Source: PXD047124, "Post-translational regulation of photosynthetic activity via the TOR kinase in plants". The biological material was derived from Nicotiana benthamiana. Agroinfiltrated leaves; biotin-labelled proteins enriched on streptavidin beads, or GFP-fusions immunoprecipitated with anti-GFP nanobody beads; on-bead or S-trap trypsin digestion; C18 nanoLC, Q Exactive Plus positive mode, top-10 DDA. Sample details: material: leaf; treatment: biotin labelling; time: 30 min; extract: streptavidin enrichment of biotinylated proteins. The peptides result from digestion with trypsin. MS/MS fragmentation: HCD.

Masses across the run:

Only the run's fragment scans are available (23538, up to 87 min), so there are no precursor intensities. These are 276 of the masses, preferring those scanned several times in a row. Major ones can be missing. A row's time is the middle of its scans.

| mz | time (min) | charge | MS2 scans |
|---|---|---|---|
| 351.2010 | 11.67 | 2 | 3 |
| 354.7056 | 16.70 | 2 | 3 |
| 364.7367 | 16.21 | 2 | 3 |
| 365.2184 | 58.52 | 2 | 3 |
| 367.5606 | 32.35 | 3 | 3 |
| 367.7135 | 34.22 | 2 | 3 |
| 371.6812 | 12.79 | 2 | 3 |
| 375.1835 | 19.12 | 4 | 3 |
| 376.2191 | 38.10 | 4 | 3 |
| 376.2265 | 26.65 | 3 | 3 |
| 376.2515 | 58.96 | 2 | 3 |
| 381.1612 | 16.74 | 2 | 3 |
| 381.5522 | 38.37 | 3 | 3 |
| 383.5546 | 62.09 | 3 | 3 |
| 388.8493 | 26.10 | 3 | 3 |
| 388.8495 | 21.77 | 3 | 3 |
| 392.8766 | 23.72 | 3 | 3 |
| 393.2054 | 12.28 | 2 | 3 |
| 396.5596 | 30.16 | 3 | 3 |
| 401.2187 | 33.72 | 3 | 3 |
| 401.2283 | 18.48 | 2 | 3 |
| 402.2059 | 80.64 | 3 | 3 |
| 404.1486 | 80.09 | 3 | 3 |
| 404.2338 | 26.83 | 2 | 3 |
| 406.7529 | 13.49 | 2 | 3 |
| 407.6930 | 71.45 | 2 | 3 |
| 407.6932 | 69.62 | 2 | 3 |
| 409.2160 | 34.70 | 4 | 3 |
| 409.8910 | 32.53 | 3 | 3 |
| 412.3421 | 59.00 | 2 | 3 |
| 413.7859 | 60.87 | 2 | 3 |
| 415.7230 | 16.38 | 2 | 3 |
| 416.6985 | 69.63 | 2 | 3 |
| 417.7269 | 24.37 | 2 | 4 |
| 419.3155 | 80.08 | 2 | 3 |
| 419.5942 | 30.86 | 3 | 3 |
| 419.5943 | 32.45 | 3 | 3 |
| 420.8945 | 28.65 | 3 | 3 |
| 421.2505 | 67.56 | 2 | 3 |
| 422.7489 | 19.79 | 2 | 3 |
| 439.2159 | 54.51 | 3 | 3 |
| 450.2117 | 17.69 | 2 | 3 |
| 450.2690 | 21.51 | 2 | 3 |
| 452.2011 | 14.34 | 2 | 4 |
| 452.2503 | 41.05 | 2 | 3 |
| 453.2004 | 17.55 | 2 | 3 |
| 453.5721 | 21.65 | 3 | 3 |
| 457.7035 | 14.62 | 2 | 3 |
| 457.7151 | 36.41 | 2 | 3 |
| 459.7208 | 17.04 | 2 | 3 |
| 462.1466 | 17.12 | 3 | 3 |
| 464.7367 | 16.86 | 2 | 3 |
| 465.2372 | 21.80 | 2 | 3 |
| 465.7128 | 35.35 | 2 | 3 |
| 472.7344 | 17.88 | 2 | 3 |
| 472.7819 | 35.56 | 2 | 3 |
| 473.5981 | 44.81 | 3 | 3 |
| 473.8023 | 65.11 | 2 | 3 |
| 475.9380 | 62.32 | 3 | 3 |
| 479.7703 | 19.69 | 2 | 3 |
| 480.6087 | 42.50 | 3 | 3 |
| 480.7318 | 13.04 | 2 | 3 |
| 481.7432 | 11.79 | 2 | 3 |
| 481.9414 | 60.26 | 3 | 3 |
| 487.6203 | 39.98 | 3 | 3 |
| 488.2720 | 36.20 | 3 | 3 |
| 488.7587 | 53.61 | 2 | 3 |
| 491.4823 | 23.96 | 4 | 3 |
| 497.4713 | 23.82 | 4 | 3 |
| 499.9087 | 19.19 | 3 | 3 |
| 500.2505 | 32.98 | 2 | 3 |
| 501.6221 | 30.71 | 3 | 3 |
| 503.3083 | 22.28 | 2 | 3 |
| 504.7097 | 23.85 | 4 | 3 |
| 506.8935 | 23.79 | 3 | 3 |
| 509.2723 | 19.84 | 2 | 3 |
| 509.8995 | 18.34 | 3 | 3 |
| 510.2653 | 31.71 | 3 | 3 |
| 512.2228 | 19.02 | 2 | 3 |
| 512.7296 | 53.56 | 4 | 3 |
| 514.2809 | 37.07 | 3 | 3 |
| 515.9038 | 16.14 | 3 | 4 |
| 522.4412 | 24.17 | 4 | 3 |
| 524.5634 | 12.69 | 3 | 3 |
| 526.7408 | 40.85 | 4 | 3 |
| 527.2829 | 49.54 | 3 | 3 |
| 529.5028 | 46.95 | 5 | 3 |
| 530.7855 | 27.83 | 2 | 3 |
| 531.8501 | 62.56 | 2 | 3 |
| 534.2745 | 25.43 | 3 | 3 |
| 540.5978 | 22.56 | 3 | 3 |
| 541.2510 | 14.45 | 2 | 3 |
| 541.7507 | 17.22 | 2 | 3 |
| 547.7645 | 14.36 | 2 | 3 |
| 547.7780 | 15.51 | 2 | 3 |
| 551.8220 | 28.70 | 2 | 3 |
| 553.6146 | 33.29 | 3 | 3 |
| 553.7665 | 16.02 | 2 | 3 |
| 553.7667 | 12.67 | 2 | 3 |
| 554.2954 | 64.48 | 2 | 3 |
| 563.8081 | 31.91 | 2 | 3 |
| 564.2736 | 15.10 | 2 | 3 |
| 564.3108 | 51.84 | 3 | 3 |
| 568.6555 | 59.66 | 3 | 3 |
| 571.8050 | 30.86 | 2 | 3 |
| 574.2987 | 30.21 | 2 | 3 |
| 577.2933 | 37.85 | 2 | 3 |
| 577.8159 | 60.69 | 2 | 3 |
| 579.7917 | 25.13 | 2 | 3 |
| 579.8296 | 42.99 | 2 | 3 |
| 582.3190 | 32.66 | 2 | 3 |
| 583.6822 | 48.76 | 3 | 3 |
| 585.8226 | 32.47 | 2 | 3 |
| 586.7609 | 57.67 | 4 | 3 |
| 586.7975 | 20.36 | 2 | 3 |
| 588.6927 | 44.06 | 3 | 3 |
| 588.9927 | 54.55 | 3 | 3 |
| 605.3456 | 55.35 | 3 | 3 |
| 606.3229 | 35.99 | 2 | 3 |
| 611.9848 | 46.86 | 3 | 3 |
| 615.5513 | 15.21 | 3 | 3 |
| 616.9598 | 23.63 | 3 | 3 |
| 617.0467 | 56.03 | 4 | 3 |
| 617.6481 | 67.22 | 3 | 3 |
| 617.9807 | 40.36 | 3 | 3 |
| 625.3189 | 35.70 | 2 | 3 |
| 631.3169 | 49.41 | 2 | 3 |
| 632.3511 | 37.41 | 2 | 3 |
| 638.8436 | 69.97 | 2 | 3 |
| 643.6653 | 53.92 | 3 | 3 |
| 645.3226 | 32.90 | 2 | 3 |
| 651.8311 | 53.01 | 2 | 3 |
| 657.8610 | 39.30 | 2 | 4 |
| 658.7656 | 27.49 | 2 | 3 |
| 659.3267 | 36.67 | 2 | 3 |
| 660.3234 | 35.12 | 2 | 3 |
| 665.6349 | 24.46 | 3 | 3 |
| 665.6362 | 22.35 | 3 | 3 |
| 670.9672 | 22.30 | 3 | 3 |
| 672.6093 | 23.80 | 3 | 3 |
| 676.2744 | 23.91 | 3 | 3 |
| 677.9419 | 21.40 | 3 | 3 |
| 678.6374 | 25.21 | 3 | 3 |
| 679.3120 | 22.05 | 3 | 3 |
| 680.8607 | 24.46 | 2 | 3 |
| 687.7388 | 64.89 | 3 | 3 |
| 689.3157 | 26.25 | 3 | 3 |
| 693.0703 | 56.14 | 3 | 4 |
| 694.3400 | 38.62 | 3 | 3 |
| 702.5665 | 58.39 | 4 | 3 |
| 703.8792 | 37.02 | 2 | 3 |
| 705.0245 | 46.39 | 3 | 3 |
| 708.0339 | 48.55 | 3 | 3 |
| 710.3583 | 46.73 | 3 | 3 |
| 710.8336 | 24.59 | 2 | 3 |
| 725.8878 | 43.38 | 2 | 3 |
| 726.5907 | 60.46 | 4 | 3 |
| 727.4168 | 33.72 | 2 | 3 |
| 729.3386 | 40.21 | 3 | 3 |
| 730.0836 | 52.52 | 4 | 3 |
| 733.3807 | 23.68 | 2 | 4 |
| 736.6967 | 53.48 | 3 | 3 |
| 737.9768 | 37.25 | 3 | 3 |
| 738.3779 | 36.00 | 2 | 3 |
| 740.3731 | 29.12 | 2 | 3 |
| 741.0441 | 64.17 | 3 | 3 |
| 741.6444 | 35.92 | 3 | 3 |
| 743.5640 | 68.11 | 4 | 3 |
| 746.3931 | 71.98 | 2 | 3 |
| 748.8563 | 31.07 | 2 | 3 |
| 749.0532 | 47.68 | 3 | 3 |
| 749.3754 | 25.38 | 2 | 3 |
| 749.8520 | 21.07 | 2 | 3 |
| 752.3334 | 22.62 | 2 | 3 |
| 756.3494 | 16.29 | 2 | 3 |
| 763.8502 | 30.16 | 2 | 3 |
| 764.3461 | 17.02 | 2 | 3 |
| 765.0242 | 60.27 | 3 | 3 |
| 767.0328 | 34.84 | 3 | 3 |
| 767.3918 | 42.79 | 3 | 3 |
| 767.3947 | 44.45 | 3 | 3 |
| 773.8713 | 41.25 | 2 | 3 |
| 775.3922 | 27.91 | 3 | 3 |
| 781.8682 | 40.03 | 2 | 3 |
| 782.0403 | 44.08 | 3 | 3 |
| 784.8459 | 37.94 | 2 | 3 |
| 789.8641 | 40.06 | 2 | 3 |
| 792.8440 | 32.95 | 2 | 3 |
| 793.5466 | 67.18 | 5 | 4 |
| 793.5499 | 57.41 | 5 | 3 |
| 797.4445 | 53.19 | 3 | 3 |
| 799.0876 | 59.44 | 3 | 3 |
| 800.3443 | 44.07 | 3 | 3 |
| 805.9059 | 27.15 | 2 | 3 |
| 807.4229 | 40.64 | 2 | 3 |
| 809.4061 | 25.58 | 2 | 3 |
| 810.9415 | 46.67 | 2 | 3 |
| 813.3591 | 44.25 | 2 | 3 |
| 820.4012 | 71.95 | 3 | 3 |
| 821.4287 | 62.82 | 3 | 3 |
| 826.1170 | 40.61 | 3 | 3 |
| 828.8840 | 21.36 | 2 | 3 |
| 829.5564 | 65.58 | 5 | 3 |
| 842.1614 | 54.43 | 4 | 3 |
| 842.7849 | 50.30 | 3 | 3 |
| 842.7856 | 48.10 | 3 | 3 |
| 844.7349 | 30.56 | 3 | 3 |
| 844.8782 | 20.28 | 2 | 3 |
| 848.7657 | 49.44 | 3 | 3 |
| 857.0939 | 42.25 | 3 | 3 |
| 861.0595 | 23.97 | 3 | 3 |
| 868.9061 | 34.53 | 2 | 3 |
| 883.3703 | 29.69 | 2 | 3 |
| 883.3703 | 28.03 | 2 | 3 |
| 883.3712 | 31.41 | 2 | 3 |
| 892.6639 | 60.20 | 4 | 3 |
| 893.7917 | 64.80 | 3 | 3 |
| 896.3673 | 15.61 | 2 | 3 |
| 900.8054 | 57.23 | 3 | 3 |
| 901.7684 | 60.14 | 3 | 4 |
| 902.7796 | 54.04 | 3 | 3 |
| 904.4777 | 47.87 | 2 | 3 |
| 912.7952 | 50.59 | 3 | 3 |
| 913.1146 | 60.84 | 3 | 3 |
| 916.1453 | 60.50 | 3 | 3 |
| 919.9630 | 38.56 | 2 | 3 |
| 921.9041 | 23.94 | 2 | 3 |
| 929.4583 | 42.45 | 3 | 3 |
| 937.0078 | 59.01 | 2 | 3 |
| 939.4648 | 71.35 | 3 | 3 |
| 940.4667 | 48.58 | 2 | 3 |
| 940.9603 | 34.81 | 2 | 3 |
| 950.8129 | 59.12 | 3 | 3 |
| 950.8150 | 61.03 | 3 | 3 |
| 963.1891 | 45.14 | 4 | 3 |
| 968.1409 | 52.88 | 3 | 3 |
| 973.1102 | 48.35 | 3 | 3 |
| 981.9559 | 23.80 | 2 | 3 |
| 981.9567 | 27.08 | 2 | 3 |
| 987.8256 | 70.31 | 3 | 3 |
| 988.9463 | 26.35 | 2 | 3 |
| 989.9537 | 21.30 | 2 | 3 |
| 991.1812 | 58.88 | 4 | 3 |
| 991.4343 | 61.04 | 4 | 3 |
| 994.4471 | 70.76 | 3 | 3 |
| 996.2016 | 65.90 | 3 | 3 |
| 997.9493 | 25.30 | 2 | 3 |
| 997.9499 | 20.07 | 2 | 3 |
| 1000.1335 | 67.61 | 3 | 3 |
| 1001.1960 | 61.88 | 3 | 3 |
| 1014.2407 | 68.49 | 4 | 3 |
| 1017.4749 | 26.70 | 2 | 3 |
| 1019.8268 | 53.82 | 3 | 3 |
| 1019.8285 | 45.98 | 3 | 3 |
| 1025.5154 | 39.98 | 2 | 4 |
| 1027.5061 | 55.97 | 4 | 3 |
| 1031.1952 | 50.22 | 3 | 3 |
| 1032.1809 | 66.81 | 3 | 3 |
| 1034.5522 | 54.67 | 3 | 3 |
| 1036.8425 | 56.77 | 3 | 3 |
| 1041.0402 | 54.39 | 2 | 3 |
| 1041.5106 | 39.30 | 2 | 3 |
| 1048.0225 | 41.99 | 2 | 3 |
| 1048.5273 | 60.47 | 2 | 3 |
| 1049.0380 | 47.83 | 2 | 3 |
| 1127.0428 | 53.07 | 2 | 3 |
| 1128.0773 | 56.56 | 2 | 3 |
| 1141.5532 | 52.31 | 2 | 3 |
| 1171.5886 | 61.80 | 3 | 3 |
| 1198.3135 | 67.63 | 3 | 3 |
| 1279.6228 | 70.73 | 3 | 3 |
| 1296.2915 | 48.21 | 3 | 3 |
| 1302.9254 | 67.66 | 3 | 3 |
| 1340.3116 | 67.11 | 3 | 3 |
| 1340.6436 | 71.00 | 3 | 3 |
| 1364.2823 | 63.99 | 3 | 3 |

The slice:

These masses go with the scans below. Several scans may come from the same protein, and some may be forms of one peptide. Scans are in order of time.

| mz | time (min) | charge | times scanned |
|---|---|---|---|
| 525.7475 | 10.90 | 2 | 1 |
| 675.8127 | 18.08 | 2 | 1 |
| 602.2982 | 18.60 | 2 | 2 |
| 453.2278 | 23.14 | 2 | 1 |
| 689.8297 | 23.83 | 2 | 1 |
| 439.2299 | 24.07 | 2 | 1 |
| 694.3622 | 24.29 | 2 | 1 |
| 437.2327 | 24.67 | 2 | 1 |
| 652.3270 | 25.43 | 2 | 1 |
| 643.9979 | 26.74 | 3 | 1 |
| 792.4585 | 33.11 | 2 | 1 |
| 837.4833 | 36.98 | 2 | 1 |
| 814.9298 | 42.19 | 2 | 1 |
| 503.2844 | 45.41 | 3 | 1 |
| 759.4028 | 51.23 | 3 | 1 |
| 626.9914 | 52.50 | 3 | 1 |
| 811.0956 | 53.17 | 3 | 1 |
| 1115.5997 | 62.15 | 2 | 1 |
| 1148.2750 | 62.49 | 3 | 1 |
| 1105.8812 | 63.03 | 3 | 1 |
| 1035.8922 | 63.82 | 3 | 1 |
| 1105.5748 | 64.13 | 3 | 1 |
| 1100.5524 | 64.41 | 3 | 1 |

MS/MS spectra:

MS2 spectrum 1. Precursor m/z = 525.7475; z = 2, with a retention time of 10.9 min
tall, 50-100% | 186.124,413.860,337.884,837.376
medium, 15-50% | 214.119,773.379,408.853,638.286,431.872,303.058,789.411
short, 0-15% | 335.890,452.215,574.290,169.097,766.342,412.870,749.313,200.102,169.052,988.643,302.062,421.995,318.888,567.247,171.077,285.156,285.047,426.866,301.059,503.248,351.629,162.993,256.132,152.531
Proposed peptide: NVAQADASM[+15.9949]K
Estimated confidence: very strong
From: D-3-phosphoglycerate dehydrogenase (LOC104227399, A0A1U7WD84, Nicotiana sylvestris)
Fragment assignments:
452.215  y4+
567.247  y5+
638.286  y6+
766.342  y7+
837.376  y8+
214.119  b2+
285.156  b3+
503.248  y5-CH4SO+
749.313  y7-NH3+
773.379  y8-CH4SO+
186.124  a2+

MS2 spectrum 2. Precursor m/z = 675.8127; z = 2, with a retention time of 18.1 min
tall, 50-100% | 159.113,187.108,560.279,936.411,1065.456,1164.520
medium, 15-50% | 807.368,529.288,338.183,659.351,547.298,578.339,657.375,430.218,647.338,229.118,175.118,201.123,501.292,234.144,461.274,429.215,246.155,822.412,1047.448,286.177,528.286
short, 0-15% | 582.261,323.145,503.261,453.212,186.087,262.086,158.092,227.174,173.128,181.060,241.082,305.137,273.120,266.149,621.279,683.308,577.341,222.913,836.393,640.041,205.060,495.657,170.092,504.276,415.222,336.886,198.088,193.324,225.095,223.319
Proposed peptide: SVVEEC[+57.0215]GENISK
Estimated confidence: very strong
From: Citrate synthase (LOC104240548, A0A1U7XS13, Nicotiana sylvestris)
Fragment assignments:
234.144  y2+
461.274  y4+
647.338  y6+
807.368  y7+
936.411  y8+
1065.456  y9+
1164.520  y10+
187.108  b2+
286.177  b3+
415.222  b4+
1047.448  y9-H2O+
159.113  a2+
173.128  internal IS-CO
201.123  internal IS
229.118  internal VE

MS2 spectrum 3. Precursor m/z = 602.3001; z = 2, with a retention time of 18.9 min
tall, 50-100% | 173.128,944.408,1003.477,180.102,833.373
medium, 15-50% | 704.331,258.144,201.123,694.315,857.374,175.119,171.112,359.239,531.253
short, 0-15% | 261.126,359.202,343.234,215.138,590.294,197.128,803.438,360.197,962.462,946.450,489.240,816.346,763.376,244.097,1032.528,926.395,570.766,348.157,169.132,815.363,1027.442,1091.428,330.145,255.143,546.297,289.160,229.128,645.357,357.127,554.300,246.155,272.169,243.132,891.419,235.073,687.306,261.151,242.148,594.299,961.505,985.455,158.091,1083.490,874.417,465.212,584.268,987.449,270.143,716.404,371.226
Proposed peptide: SIGLENTEANR
Estimated confidence: very strong
From: Fructose-bisphosphate aldolase (LOC104238386, A0A1U7XN34, Nicotiana sylvestris)
Fragment assignments:
175.119  y1+
289.160  y2+
360.197  y3+
489.240  y4+
590.294  y5+
704.331  y6+
833.373  y7+
946.450  y8+
1003.477  y9+
201.123  b2+
258.144  b3+
371.226  b4+
158.091  y1-NH3+
687.306  y6-NH3+
815.363  y7-H2O+
816.346  y7-NH3+
465.212  y8-NH3++
985.455  y9-H2O+
173.128  a2+
343.234  a4+
171.112  internal IG
215.138  internal LE-CO
243.132  internal LE

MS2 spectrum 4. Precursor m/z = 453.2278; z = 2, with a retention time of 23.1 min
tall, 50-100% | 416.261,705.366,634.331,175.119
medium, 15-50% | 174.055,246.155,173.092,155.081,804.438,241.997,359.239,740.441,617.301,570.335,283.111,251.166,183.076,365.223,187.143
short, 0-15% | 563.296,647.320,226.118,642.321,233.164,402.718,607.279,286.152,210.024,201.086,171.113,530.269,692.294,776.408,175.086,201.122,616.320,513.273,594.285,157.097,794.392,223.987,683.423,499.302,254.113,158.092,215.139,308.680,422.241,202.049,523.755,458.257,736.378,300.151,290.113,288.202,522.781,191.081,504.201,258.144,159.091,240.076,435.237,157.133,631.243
Proposed peptide: EAAW[+31.9898]GLAR
Estimated confidence: strong
From: Fructose-bisphosphate aldolase (LOC104238386, A0A1U7XN34, Nicotiana sylvestris)
Fragment assignments:
175.119  y1+
246.155  y2+
359.239  y3+
416.261  y4+
634.331  y5+
705.366  y6+
776.408  y7+
201.086  b2+
158.092  y1-NH3+
617.301  y5-NH3+
183.076  b2-H2O+
254.113  b3-H2O+
173.092  a2+
171.113  internal GL
290.113  internal AW[+31.9898]
159.091  W immonium

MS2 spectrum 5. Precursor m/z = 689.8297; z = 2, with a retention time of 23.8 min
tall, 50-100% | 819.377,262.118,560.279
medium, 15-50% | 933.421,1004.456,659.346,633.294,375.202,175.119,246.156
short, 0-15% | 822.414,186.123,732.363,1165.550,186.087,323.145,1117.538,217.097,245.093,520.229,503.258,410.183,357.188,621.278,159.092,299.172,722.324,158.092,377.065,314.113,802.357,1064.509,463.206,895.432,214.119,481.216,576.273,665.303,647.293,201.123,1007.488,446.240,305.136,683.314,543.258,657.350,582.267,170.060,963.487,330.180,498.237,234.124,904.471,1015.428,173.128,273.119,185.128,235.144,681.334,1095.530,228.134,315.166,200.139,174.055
Proposed peptide: FNIANPTTGC[+57.0215]QR
Estimated confidence: very strong
From: 40S ribosomal protein S6 (LOC104211007, A0A1U7UQB2, Nicotiana sylvestris)
Fragment assignments:
175.119  y1+
463.206  y3+
520.229  y4+
621.278  y5+
722.324  y6+
819.377  y7+
933.421  y8+
1004.456  y9+
1117.538  y10+
262.118  b2+
375.202  b3+
446.240  b4+
560.279  b5+
158.092  y1-NH3+
802.357  y7-NH3+
245.093  b2-NH3+
357.188  b3-H2O+
543.258  b5-NH3+
234.124  a2+
185.128  internal IA
186.087  internal AN
200.139  internal NI-CO
228.134  internal NI
299.172  internal NIA

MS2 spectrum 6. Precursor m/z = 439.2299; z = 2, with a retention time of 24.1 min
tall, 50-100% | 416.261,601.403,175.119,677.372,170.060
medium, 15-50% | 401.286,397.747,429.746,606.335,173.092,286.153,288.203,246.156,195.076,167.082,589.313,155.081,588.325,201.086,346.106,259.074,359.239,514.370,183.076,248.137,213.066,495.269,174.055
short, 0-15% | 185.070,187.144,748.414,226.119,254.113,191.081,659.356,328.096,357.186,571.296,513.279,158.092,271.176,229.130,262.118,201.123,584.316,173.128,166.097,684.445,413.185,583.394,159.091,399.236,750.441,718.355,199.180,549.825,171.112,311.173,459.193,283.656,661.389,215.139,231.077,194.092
Compared with scan 4, this peptide measures about 28.00 Da lighter. The peaks in common include scan 4's b2+, y1+, y2+, y3+ and y4+. Shifted by that mass: that scan's y5+ to 606.335, y6+ to 677.372, y7+ to 748.414.
Proposed peptide: EAAW[+3.9949]GLAR
Estimated confidence: strong
From: Fructose-bisphosphate aldolase (LOC104238386, A0A1U7XN34, Nicotiana sylvestris)
Fragment assignments:
175.119  y1+
246.156  y2+
359.239  y3+
416.261  y4+
606.335  y5+
677.372  y6+
748.414  y7+
201.086  b2+
158.092  y1-NH3+
229.130  y2-NH3+
399.236  y4-NH3+
589.313  y5-NH3+
183.076  b2-H2O+
254.113  b3-H2O+
173.092  a2+
159.091  W immonium

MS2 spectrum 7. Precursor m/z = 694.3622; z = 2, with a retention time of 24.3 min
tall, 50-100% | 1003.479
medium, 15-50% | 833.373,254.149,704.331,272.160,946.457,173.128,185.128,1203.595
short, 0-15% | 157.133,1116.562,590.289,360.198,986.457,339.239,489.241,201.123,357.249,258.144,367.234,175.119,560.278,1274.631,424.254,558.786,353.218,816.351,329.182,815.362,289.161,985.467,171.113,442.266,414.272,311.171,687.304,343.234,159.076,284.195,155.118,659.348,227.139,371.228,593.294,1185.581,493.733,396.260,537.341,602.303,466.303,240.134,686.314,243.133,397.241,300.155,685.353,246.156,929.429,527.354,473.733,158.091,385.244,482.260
Relative to scan 3, this peptide measures about 184.12 Da heavier. The peaks in common include that scan's y2+, y3+, y4+, y5+, y6+, y7+, y8+ and y9+. Shifted by that mass: scan 3's b2+ to 385.244 (b4+ here), b3+ to 442.266 (b5+ here).
Proposed peptide: LASIGLENTEANR
Estimated confidence: very strong
From: Fructose-bisphosphate aldolase (LOC104238386, A0A1U7XN34, Nicotiana sylvestris)
Fragment assignments:
175.119  y1+
289.161  y2+
360.198  y3+
489.241  y4+
590.289  y5+
704.331  y6+
833.373  y7+
946.457  y8+
473.733  y8++
1003.479  y9+
1116.562  y10+
558.786  y10++
1203.595  y11+
602.303  y11++
1274.631  y12+
185.128  b2+
272.160  b3+
385.244  b4+
442.266  b5+
158.091  y1-NH3+
686.314  y6-H2O+
687.304  y6-NH3+
815.362  y7-H2O+
816.351  y7-NH3+
929.429  y8-NH3+
985.467  y9-H2O+
986.457  y9-NH3+
493.733  y9-NH3++
1185.581  y11-H2O+
593.294  y11-H2O++
254.149  b3-H2O+
367.234  b4-H2O+
424.254  b5-H2O+
537.341  b6-H2O+
157.133  a2+
357.249  a4+
414.272  a5+
685.353  prec-H2O++
159.076  internal AS
171.113  internal IG
173.128  internal SI-CO
201.123  internal SI
240.134  internal SIG-H2O
243.133  internal LE
258.144  internal SIG
284.195  internal IGL
300.155  internal GLE
329.182  internal ASIG
371.228  internal SIGL

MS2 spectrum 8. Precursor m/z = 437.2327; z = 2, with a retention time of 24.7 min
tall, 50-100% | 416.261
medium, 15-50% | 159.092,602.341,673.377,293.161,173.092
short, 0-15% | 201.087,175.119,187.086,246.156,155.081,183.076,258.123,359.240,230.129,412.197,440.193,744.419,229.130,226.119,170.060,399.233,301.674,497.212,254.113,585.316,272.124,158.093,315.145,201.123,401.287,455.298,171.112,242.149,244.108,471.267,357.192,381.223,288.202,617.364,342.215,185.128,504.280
Compared with scan 6, this peptide measures about 3.99 Da lighter. Recurring here: that scan's b2+, y1+, y2+, y3+ and y4+. Shifted by that mass: scan 6's y5+ to 602.341, y6+ to 673.377, y7+ to 744.419.
Proposed peptide: EAAWGLAR
Estimated confidence: very strong
From: Fructose-bisphosphate aldolase (LOC104238386, A0A1U7XN34, Nicotiana sylvestris)
Fragment assignments:
175.119  y1+
246.156  y2+
359.240  y3+
416.261  y4+
602.341  y5+
301.674  y5++
673.377  y6+
744.419  y7+
201.087  b2+
272.124  b3+
158.093  y1-NH3+
229.130  y2-NH3+
342.215  y3-NH3+
399.233  y4-NH3+
585.316  y5-NH3+
293.161  y5-NH3++
183.076  b2-H2O+
254.113  b3-H2O+
440.193  b4-H2O+
497.212  b5-H2O+
173.092  a2+
171.112  internal GL
185.128  internal LA
230.129  internal AW-CO
242.149  internal GLA
244.108  internal WG
258.123  internal AW
315.145  internal AWG
357.192  internal WGL
159.092  W immonium

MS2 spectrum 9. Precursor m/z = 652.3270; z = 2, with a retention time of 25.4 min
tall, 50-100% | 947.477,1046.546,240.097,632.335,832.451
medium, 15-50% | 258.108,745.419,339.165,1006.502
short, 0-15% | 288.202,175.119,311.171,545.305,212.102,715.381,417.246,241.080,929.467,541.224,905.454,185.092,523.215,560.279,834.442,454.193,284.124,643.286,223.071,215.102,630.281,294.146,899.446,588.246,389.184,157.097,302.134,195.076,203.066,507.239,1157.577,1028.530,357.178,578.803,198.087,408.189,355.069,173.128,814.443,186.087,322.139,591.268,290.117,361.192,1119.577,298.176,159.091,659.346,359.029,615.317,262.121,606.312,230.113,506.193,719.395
Proposed peptide: EQVDSLSQELR
Estimated confidence: very strong
From: Citrate synthase (LOC104240548, A0A1U7XS13, Nicotiana sylvestris)
Fragment assignments:
175.119  y1+
288.202  y2+
417.246  y3+
545.305  y4+
632.335  y5+
745.419  y6+
832.451  y7+
947.477  y8+
1046.546  y9+
258.108  b2+
357.178  b3+
814.443  y7-H2O+
929.467  y8-H2O+
1028.530  y9-H2O+
1157.577  y10-NH3+
578.803  y10-H2O++
240.097  b2-H2O+
241.080  b2-NH3+
339.165  b3-H2O+
454.193  b4-H2O+
541.224  b5-H2O+
230.113  a2+
203.066  internal DS
215.102  internal VD
284.124  internal VDS-H2O
302.134  internal VDS

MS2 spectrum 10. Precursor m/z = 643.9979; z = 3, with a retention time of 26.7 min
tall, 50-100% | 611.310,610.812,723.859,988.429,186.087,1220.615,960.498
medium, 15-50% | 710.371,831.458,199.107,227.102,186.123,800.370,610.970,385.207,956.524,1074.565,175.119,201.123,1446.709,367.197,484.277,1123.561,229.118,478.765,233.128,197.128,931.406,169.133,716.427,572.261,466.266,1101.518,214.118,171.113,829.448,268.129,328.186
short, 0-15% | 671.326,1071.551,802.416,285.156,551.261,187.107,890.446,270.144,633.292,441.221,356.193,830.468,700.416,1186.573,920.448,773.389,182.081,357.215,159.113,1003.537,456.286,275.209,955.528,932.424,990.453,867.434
Proposed peptide: VPTSVPEPYEDAEQLKK
Estimated confidence: very strong
From: Annexin (LOC104238394, A0A1U7XN46, Nicotiana sylvestris)
Fragment assignments:
275.209  y2+
716.427  y6+
831.458  y7+
960.498  y8+
1123.561  y9+
1220.615  y10+
610.812  y10++
1446.709  y12+
723.859  y12++
773.389  y13++
867.434  y15++
197.128  b2+
385.207  b4+
484.277  b5+
710.371  b7+
367.197  b4-H2O+
466.266  b5-H2O+
169.133  a2+
357.215  a4+
611.310  y10++ iso1

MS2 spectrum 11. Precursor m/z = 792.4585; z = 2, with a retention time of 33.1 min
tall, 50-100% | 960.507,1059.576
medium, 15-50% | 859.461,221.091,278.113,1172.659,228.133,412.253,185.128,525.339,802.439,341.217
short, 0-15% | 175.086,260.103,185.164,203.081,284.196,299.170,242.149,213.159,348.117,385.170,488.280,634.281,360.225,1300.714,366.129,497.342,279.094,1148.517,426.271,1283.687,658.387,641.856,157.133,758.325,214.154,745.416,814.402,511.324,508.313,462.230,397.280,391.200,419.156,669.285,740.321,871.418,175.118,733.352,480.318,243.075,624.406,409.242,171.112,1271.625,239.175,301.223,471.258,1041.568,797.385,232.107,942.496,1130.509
Proposed peptide: LAVQLVTGGSGIQNVK
Estimated confidence: very strong
From: D-3-phosphoglycerate dehydrogenase (LOC104227399, A0A1U7WD84, Nicotiana sylvestris)
Fragment assignments:
360.225  y3+
488.280  y4+
658.387  y6+
745.416  y7+
802.439  y8+
859.461  y9+
960.507  y10+
1059.576  y11+
1172.659  y12+
1300.714  y13+
185.128  b2+
284.196  b3+
412.253  b4+
525.339  b5+
624.406  b6+
471.258  y4-NH3+
942.496  y10-H2O+
1041.568  y11-H2O+
1283.687  y13-NH3+
641.856  y13-H2O++
508.313  b5-NH3+
157.133  a2+
497.342  a5+
171.112  internal AV
185.164  internal LV-CO
213.159  internal LV
214.154  internal QL-CO
228.133  internal VQ
242.149  internal QL
299.170  internal AVQ
341.217  internal VQL

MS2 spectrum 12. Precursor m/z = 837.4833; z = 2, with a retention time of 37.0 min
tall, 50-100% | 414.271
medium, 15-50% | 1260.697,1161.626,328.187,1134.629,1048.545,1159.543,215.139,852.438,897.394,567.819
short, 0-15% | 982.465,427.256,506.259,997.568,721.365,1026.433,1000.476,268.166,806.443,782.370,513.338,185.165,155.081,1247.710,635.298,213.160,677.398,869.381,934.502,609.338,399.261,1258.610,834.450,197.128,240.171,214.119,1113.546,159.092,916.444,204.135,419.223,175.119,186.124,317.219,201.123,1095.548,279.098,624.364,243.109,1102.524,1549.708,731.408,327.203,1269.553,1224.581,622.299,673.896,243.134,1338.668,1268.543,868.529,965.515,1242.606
Proposed peptide: IVDVLHEQNIVPGIK
Estimated confidence: very strong
From: Fructose-bisphosphate aldolase (LOC104238386, A0A1U7XN34, Nicotiana sylvestris)
Fragment assignments:
317.219  y3+
414.271  y4+
513.338  y5+
868.529  y8+
997.568  y9+
1134.629  y10+
567.819  y10++
1247.710  y11+
624.364  y11++
673.896  y12++
731.408  y13++
213.160  b2+
328.187  b3+
427.256  b4+
677.398  b6+
806.443  b7+
934.502  b8+
1048.545  b9+
1161.626  b10+
1260.697  b11+
185.165  a2+
399.261  a4+
155.081  internal PG
197.128  internal VP
243.109  internal QN
268.166  internal PGI
327.203  internal NIV
Looks chimeric with: EIETYHNLLEGGQEDFESSGAGK, 3+, precursor 837.38. Ions: y2+ 204.135, b2+ 243.134, y5+ 419.223, y6+ 506.259, y7+ 635.298, y8+ 782.370, y9+ 897.394, b8+ 1000.476, y10+ 1026.433, b10+ 1242.606, y13+ 1268.543

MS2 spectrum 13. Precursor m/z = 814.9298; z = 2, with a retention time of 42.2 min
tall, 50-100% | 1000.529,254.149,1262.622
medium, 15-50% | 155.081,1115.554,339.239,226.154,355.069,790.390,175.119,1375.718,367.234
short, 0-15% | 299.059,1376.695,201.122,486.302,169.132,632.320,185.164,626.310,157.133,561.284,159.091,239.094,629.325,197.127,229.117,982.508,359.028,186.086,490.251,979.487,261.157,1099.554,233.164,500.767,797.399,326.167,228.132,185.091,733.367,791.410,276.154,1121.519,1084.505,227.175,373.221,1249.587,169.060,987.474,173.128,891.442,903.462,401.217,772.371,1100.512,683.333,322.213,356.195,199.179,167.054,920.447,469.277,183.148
Proposed peptide: GPVIFDPLGTAADVEK
Estimated confidence: very strong
From: a variant or close relative of Uroporphyrinogen decarboxylase (LOC104225045, A0A1U7WKB1, Nicotiana sylvestris)
Fragment assignments:
276.154  y2+
490.251  y4+
561.284  y5+
632.320  y6+
733.367  y7+
790.390  y8+
903.462  y9+
1000.529  y10+
500.767  y10++
1115.554  y11+
1262.622  y12+
1375.718  y13+
155.081  b2+
254.149  b3+
367.234  b4+
629.325  b6+
772.371  y8-H2O+
982.508  y10-H2O+
226.154  a3+
339.239  a4+
169.132  internal PV-CO
197.127  internal PV
201.122  internal VE-CO
229.117  internal VE
233.164  internal IF-CO
261.157  internal IF
326.167  internal DPL

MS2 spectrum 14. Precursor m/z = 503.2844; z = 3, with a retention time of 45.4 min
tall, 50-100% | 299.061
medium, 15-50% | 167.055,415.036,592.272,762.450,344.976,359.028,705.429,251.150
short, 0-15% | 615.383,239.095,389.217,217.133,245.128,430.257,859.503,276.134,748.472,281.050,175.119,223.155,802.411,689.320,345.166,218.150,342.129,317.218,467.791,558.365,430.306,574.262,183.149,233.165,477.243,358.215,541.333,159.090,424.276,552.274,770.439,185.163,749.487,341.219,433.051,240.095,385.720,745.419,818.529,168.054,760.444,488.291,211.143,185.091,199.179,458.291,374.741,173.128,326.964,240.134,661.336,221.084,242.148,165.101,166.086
Proposed peptide: HLPEDPLFQLVAK with an M+1 precursor
Estimated confidence: very strong
From: Citrate synthase (LOC104240548, A0A1U7XS13, Nicotiana sylvestris)
Fragment assignments:
218.150  y2+
317.218  y3+
430.306  y4+
558.365  y5+
705.429  y6+
458.291  y8++
251.150  b2+
477.243  b4+
592.272  b5+
689.320  b6+
345.166  b6++
802.411  b7+
541.333  y5-NH3+
574.262  b5-H2O+
223.155  a2+
341.219  internal QLV
342.129  internal PED
358.215  internal PLF
389.217  internal LFQ

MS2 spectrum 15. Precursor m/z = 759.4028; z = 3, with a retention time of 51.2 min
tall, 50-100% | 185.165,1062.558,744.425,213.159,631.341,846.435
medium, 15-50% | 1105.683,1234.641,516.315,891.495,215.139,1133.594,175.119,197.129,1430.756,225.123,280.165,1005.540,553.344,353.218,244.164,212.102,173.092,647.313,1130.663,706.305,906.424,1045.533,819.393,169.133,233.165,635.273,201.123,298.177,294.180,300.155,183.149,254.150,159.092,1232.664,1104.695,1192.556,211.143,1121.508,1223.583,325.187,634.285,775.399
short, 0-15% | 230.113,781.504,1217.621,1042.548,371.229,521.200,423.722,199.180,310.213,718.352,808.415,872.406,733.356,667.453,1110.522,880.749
Proposed peptide: IVLDGYNAPVTAGNFIDLVER
Estimated confidence: very strong
From: peptidylprolyl isomerase (LOC104237661, A0A1U7XKK2, Nicotiana sylvestris)
Fragment assignments:
175.119  y1+
516.315  y4+
631.341  y5+
744.425  y6+
891.495  y7+
1005.540  y8+
1062.558  y9+
1133.594  y10+
1234.641  y11+
1430.756  y13+
213.159  b2+
775.399  b7+
846.435  b8+
1042.548  b10+
1045.533  y9-NH3+
1217.621  y11-NH3+
185.165  a2+
169.133  internal PV-CO
173.092  internal TA
197.129  internal PV
201.123  internal VT
212.102  internal TAG-H2O
230.113  internal TAG
280.165  internal PVT-H2O
298.177  internal PVT
Looks chimeric with: ELGVPIVM[+15.9949]HDYLTGGFTANTSLAHYC[+57.0215]R, 4+, precursor 760.37. Ions: b3+ 300.155, y4+ 635.273, y5+ 706.305, y6+ 819.393, y7+ 906.424, y9+ 1121.508, y10+ 1192.556

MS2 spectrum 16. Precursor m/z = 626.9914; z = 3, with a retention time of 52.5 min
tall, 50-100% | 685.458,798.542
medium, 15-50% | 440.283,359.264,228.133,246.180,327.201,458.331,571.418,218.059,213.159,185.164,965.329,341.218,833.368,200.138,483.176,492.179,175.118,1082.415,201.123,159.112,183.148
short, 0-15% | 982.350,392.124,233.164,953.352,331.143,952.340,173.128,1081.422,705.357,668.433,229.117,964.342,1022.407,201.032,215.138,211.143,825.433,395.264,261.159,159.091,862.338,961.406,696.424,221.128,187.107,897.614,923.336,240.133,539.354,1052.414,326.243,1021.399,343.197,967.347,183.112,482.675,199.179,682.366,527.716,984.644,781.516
Proposed peptide: GC[+57.0215]IVSPDLSVLNLVIVK with an iron(III) ion in place of three protons (+52.911 Da) (unlocalised)
Estimated confidence: strong
From: 40S ribosomal protein S6 (LOC104211007, A0A1U7UQB2, Nicotiana sylvestris)
Fragment assignments:
246.180  y2+
359.264  y3+
458.331  y4+
571.418  y5+
685.458  y6+
798.542  y7+
897.614  y8+
984.644  y9+
218.059  b2+
331.143  b3+
982.350  b9+
1081.422  b10+
668.433  y6-NH3+
781.516  y7-NH3+
964.342  b9-H2O+
326.243  internal LVI
327.201  internal VLN
341.218  internal LNL
440.283  internal VLNL

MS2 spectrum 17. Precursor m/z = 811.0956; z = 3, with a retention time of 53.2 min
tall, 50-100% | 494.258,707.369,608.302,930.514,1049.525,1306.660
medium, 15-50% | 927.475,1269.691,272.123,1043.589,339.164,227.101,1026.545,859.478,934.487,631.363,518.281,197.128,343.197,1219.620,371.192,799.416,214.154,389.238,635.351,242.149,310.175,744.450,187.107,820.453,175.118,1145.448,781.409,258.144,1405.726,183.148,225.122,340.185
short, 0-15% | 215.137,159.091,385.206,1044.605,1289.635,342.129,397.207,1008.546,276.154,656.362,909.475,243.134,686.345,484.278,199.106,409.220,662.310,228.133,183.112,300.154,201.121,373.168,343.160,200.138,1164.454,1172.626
Proposed peptide: VGDVIDSIQVVSGLDNLVNPSYK
Estimated confidence: very strong
From: peptidylprolyl isomerase (LOC104237661, A0A1U7XKK2, Nicotiana sylvestris)
Fragment assignments:
310.175  y2+
397.207  y3+
199.106  y3++
494.258  y4+
608.302  y5+
707.369  y6+
820.453  y7+
934.487  y8+
1049.525  y9+
1219.620  y11+
1306.660  y12+
1405.726  y13+
272.123  b3+
371.192  b4+
484.278  b5+
799.416  b8+
927.475  b9+
1026.545  b10+
1289.635  y12-NH3+
781.409  b8-H2O+
343.197  a4+
183.112  internal SI-H2O
187.107  internal VS
200.138  internal QV-CO
201.121  internal SI
214.154  internal IQ-CO
228.133  internal QV
242.149  internal IQ
258.144  internal SGL
343.160  internal LDN
373.168  internal SGLD
385.206  internal GDVI

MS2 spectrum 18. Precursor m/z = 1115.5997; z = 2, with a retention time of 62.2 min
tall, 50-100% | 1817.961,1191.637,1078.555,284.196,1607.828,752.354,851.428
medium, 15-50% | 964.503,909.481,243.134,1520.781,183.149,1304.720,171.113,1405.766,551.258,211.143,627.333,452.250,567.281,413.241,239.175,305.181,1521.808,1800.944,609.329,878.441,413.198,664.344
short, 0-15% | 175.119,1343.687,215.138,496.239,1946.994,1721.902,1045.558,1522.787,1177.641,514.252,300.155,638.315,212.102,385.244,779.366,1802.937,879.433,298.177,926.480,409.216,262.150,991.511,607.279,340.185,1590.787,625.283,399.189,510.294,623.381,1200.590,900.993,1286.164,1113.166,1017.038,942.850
Proposed peptide: GIIEPISDTIINLVNADFSAK
Estimated confidence: very strong
From: D-3-phosphoglycerate dehydrogenase (LOC104227399, A0A1U7WD84, Nicotiana sylvestris)
Fragment assignments:
305.181  y3+
452.250  y4+
567.281  y5+
638.315  y6+
752.354  y7+
851.428  y8+
964.503  y9+
1078.555  y10+
1191.637  y11+
1304.720  y12+
1405.766  y13+
1520.781  y14+
1607.828  y15+
1817.961  y17+
909.481  y17++
1946.994  y18+
171.113  b2+
284.196  b3+
413.241  b4+
510.294  b5+
623.381  b6+
926.480  b9+
1590.787  y15-NH3+
1800.944  y17-NH3+
385.244  a4+
183.149  internal PI-CO
211.143  internal PI
215.138  internal TI
243.134  internal IE
298.177  internal PIS
340.185  internal IEP
514.252  internal PISDT
627.333  internal PISDTI

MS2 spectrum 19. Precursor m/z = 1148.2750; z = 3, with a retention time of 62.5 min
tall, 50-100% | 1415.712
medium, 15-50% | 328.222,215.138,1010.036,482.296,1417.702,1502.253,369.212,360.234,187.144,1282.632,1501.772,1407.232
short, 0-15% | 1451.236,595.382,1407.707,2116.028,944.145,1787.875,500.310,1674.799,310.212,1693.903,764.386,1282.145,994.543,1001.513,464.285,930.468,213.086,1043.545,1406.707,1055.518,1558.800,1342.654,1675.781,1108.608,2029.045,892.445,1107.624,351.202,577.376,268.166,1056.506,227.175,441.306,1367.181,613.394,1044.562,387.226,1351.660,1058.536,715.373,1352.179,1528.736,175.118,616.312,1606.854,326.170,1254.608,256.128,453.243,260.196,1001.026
Proposed peptide: TLLITAPGLGQYVSGAILFEETLYQSTTDGRK
Estimated confidence: strong
From: a variant or close relative of Fructose-bisphosphate aldolase (LOC104238386, A0A1U7XN34, Nicotiana sylvestris)
Fragment assignments:
360.234  y3+
764.386  y7+
892.445  y8+
1055.518  y9+
1674.799  y14+
1787.875  y15+
2029.045  y18+
2116.028  y19+
1058.536  y19++
1282.145  y23++
1367.181  y25++
1415.712  y26++
1451.236  y27++
1501.772  y28++
215.138  b2+
328.222  b3+
441.306  b4+
613.394  b6+
1406.707  y26-H2O++
310.212  b3-H2O+
595.382  b6-H2O+
187.144  a2+
227.175  internal LL
268.166  internal PGL
453.243  internal PGLGQ

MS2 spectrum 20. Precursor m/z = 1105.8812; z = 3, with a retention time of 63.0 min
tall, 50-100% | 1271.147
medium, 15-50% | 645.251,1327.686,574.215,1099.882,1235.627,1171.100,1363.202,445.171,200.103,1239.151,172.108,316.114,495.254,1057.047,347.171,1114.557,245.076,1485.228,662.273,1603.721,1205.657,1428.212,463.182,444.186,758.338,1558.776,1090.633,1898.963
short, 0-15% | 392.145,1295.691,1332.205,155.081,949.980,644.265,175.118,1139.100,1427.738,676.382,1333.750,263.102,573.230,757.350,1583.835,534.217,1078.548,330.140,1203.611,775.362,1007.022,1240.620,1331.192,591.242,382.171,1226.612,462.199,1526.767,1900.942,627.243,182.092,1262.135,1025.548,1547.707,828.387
Proposed peptide: QAFDEAIAELDTLGEESYKDSTLIM[+15.9949]QLLR
Estimated confidence: very strong
From: 14-3-3-like protein C (P93343, Nicotiana tabacum)
Fragment assignments:
175.118  y1+
676.382  y5+
1090.633  y9+
1205.657  y10+
1333.750  y11+
1583.835  y13+
1898.963  y16+
949.980  y16++
1057.047  y18++
1114.557  y19++
1171.100  y20++
1235.627  y21++
1271.147  y22++
1327.686  y23++
1363.202  y24++
1427.738  y25++
1485.228  y26++
1558.776  y27++
200.103  b2+
347.171  b3+
462.199  b4+
591.242  b5+
662.273  b6+
775.362  b7+
1139.100  y20-CH4SO++
1226.612  y21-H2O++
1262.135  y22-H2O++
1295.691  y23-CH4SO++
1526.767  y27-CH4SO++
182.092  b2-H2O+
330.140  b3-NH3+
444.186  b4-H2O+
445.171  b4-NH3+
573.230  b5-H2O+
574.215  b5-NH3+
644.265  b6-H2O+
645.251  b6-NH3+
757.350  b7-H2O+
758.338  b7-NH3+
828.387  b8-H2O+
172.108  a2+
1099.882  prec-H2O+++
245.076  internal DE
263.102  internal FD
316.114  internal DEA
392.145  internal FDE
463.182  internal AFDE

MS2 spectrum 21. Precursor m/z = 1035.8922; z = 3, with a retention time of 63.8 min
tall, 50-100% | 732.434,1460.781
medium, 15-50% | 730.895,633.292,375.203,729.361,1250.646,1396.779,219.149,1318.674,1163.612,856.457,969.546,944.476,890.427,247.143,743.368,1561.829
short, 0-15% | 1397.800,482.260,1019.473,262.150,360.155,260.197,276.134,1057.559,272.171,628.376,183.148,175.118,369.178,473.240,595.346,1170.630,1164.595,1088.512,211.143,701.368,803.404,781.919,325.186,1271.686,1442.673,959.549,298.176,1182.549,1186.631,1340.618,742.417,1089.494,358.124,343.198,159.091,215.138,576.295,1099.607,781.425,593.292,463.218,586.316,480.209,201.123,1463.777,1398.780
Proposed peptide: VFQPDGVILFSDILTPLSGM[+15.9949]NIPFDIIK
Estimated confidence: strong
From: Uroporphyrinogen decarboxylase (LOC104225045, A0A1U7WKB1, Nicotiana sylvestris)
Fragment assignments:
260.197  y2+
732.434  y6+
959.549  y8+
1163.612  y10+
1250.646  y11+
1460.781  y13+
730.895  y13++
1561.829  y14+
781.425  y14++
247.143  b2+
375.203  b3+
743.368  b7+
856.457  b8+
969.546  b9+
1318.674  b12+
1396.779  y13-CH4SO+
219.149  a2+
183.148  internal PL-CO
201.123  internal LS
211.143  internal PL
215.138  internal LT
276.134  internal FQ
298.176  internal PLS
325.186  internal NIP
360.155  internal PFD
369.178  internal PDGV
463.218  internal LFSD
473.240  internal IPFD
482.260  internal PDGVI
595.346  internal PDGVIL

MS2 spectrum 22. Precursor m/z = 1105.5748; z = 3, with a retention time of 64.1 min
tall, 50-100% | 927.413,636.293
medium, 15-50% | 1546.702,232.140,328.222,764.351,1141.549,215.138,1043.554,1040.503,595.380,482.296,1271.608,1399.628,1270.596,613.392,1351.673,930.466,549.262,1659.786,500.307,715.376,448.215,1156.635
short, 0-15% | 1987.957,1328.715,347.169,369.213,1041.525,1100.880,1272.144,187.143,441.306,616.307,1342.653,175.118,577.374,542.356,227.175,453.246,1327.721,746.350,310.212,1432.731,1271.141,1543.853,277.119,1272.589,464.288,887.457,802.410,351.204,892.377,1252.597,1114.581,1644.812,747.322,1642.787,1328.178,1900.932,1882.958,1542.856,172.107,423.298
Relative to scan 19, the neutral mass is about 128.10 Da lighter. Shared peaks include that scan's b2+, b3+, b4+ and b6+. Moved by the same mass: that scan's y3+ to 232.140 (y2+ here), y7+ to 636.293 (y6+ here), y8+ to 764.351 (y7+ here), y9+ to 927.413 (y8+ here), y14+ to 1546.702 (y13+ here).
Proposed peptide: TLLITAPGLGQYVSGAILFEETLYQSTTDGR
Estimated confidence: very strong
From: a variant or close relative of Fructose-bisphosphate aldolase (LOC104238386, A0A1U7XN34, Nicotiana sylvestris)
Fragment assignments:
175.118  y1+
232.140  y2+
347.169  y3+
448.215  y4+
549.262  y5+
636.293  y6+
764.351  y7+
927.413  y8+
1040.503  y9+
1141.549  y10+
1270.596  y11+
1399.628  y12+
1546.702  y13+
1659.786  y14+
1900.932  y17+
1987.957  y18+
1351.673  y25++
215.138  b2+
328.222  b3+
441.306  b4+
542.356  b5+
613.392  b6+
1542.856  b16+
746.350  y7-H2O+
747.322  y7-NH3+
1252.597  y11-H2O+
1342.653  y25-H2O++
310.212  b3-H2O+
423.298  b4-H2O+
595.380  b6-H2O+
187.143  a2+
227.175  internal LL
277.119  internal FE
453.246  internal PGLGQ
616.307  internal PGLGQY
1271.608  y11+ iso1
1543.853  b16+ iso1

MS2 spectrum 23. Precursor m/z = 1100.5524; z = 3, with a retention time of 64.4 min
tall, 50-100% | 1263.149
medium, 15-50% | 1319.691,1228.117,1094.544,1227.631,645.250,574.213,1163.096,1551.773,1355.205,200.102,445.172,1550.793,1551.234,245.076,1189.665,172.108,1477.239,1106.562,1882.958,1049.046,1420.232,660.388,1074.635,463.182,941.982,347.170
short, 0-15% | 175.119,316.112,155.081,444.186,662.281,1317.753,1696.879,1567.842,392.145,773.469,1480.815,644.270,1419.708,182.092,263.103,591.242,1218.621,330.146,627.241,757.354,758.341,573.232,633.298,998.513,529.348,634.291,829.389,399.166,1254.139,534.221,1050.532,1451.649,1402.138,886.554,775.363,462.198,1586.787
Compared with scan 20, the neutral mass is about 15.99 Da lighter. The peaks in common include that scan's b2+, b3+, b4+, b5+, b6+, b7+ and y1+. Moved by the same mass: that scan's y5+ to 660.388, y9+ to 1074.635, y10+ to 1189.665, y11+ to 1317.753, y13+ to 1567.842.
Proposed peptide: QAFDEAIAELDTLGEESYKDSTLIMQLLR
Estimated confidence: very strong
From: 14-3-3-like protein C (P93343, Nicotiana tabacum)
Fragment assignments:
175.119  y1+
529.348  y4+
660.388  y5+
773.469  y6+
886.554  y7+
1074.635  y9+
1189.665  y10+
1317.753  y11+
1480.815  y12+
1567.842  y13+
1696.879  y14+
1882.958  y16+
941.982  y16++
998.513  y17++
1049.046  y18++
1106.562  y19++
1163.096  y20++
1227.631  y21++
1263.149  y22++
1319.691  y23++
1355.205  y24++
1419.708  y25++
1477.239  y26++
1550.793  y27++
200.102  b2+
347.170  b3+
462.198  b4+
591.242  b5+
662.281  b6+
775.363  b7+
1218.621  y21-H2O++
1254.139  y22-H2O++
182.092  b2-H2O+
330.146  b3-NH3+
444.186  b4-H2O+
445.172  b4-NH3+
573.232  b5-H2O+
574.213  b5-NH3+
644.270  b6-H2O+
645.250  b6-NH3+
757.354  b7-H2O+
758.341  b7-NH3+
172.108  a2+
1094.544  prec-H2O+++
245.076  internal DE
263.103  internal FD
316.112  internal DEA
392.145  internal FDE
463.182  internal AFDE

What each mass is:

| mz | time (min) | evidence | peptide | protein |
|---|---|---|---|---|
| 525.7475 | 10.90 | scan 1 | NVAQADASM[+15.9949]K | D-3-phosphoglycerate dehydrogenase (A0A1U7WD84) |
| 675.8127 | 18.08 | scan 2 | SVVEEC[+57.0215]GENISK | Citrate synthase (A0A1U7XS13) |
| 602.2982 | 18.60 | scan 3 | SIGLENTEANR | Fructose-bisphosphate aldolase (A0A1U7XN34) |
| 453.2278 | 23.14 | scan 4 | EAAW[+31.9898]GLAR | Fructose-bisphosphate aldolase (A0A1U7XN34) |
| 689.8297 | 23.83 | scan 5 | FNIANPTTGC[+57.0215]QR | 40S ribosomal protein S6 (A0A1U7UQB2) |
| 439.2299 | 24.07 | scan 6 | EAAW[+3.9949]GLAR | Fructose-bisphosphate aldolase (A0A1U7XN34) |
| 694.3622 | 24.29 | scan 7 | LASIGLENTEANR | Fructose-bisphosphate aldolase (A0A1U7XN34) |
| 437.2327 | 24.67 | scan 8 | EAAWGLAR | Fructose-bisphosphate aldolase (A0A1U7XN34) |
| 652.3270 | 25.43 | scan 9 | EQVDSLSQELR | Citrate synthase (A0A1U7XS13) |
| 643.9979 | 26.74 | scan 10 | VPTSVPEPYEDAEQLKK | Annexin (A0A1U7XN46) |
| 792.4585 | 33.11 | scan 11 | LAVQLVTGGSGIQNVK | D-3-phosphoglycerate dehydrogenase (A0A1U7WD84) |
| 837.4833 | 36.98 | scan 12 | IVDVLHEQNIVPGIK | Fructose-bisphosphate aldolase (A0A1U7XN34) |
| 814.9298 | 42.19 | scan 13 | GPVIFDPLGTAADVEK | a variant or close relative of Uroporphyrinogen decarboxylase (A0A1U7WKB1) |
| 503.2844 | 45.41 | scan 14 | HLPEDPLFQLVAK with an M+1 precursor | Citrate synthase (A0A1U7XS13) |
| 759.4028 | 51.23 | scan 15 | IVLDGYNAPVTAGNFIDLVER | peptidylprolyl isomerase (A0A1U7XKK2) |
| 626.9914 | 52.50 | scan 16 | GC[+57.0215]IVSPDLSVLNLVIVK, carrying an iron(III) ion in place of three protons (+52.911 Da) at an undetermined site | 40S ribosomal protein S6 (A0A1U7UQB2) |
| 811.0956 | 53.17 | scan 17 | VGDVIDSIQVVSGLDNLVNPSYK | peptidylprolyl isomerase (A0A1U7XKK2) |
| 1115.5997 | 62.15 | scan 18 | GIIEPISDTIINLVNADFSAK | D-3-phosphoglycerate dehydrogenase (A0A1U7WD84) |
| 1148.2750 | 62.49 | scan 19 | TLLITAPGLGQYVSGAILFEETLYQSTTDGRK | a variant or close relative of Fructose-bisphosphate aldolase (A0A1U7XN34) |
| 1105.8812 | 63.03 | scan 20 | QAFDEAIAELDTLGEESYKDSTLIM[+15.9949]QLLR | 14-3-3-like protein C (P93343) |
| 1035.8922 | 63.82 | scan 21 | VFQPDGVILFSDILTPLSGM[+15.9949]NIPFDIIK | Uroporphyrinogen decarboxylase (A0A1U7WKB1) |
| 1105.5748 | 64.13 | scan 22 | TLLITAPGLGQYVSGAILFEETLYQSTTDGR | a variant or close relative of Fructose-bisphosphate aldolase (A0A1U7XN34) |
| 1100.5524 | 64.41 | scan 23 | QAFDEAIAELDTLGEESYKDSTLIMQLLR | 14-3-3-like protein C (P93343) |

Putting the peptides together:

- Scans 1, 11 and 18: 3 peptides of D-3-phosphoglycerate dehydrogenase (LOC104227399, A0A1U7WD84, Nicotiana sylvestris). These scans cover residues 207-216, 430-445 and 469-489 of its 635 residues.
- Scans 2, 9 and 14: 3 peptides of Citrate synthase (LOC104240548, A0A1U7XS13, Nicotiana sylvestris). These scans cover residues 139-149, 320-331 and 373-385 of its 470 residues.
- Scans 3, 4, 6, 7, 8, 12, 19 and 22: 6 peptides of Fructose-bisphosphate aldolase (LOC104238386, A0A1U7XN34, Nicotiana sylvestris) or of its close relatives.
- Scans 5 and 16: 2 peptides of 40S ribosomal protein S6 (LOC104211007, A0A1U7UQB2, Nicotiana sylvestris). These scans cover residues 3-14 and 101-117 of its 249 residues.
- Scans 13 and 21: 2 peptides of Uroporphyrinogen decarboxylase (LOC104225045, A0A1U7WKB1, Nicotiana sylvestris) or of its close relatives.
- Scans 15 and 17: 2 peptides of peptidylprolyl isomerase (LOC104237661, A0A1U7XKK2, Nicotiana sylvestris). These scans cover residues 274-294 and 426-448 of its 451 residues.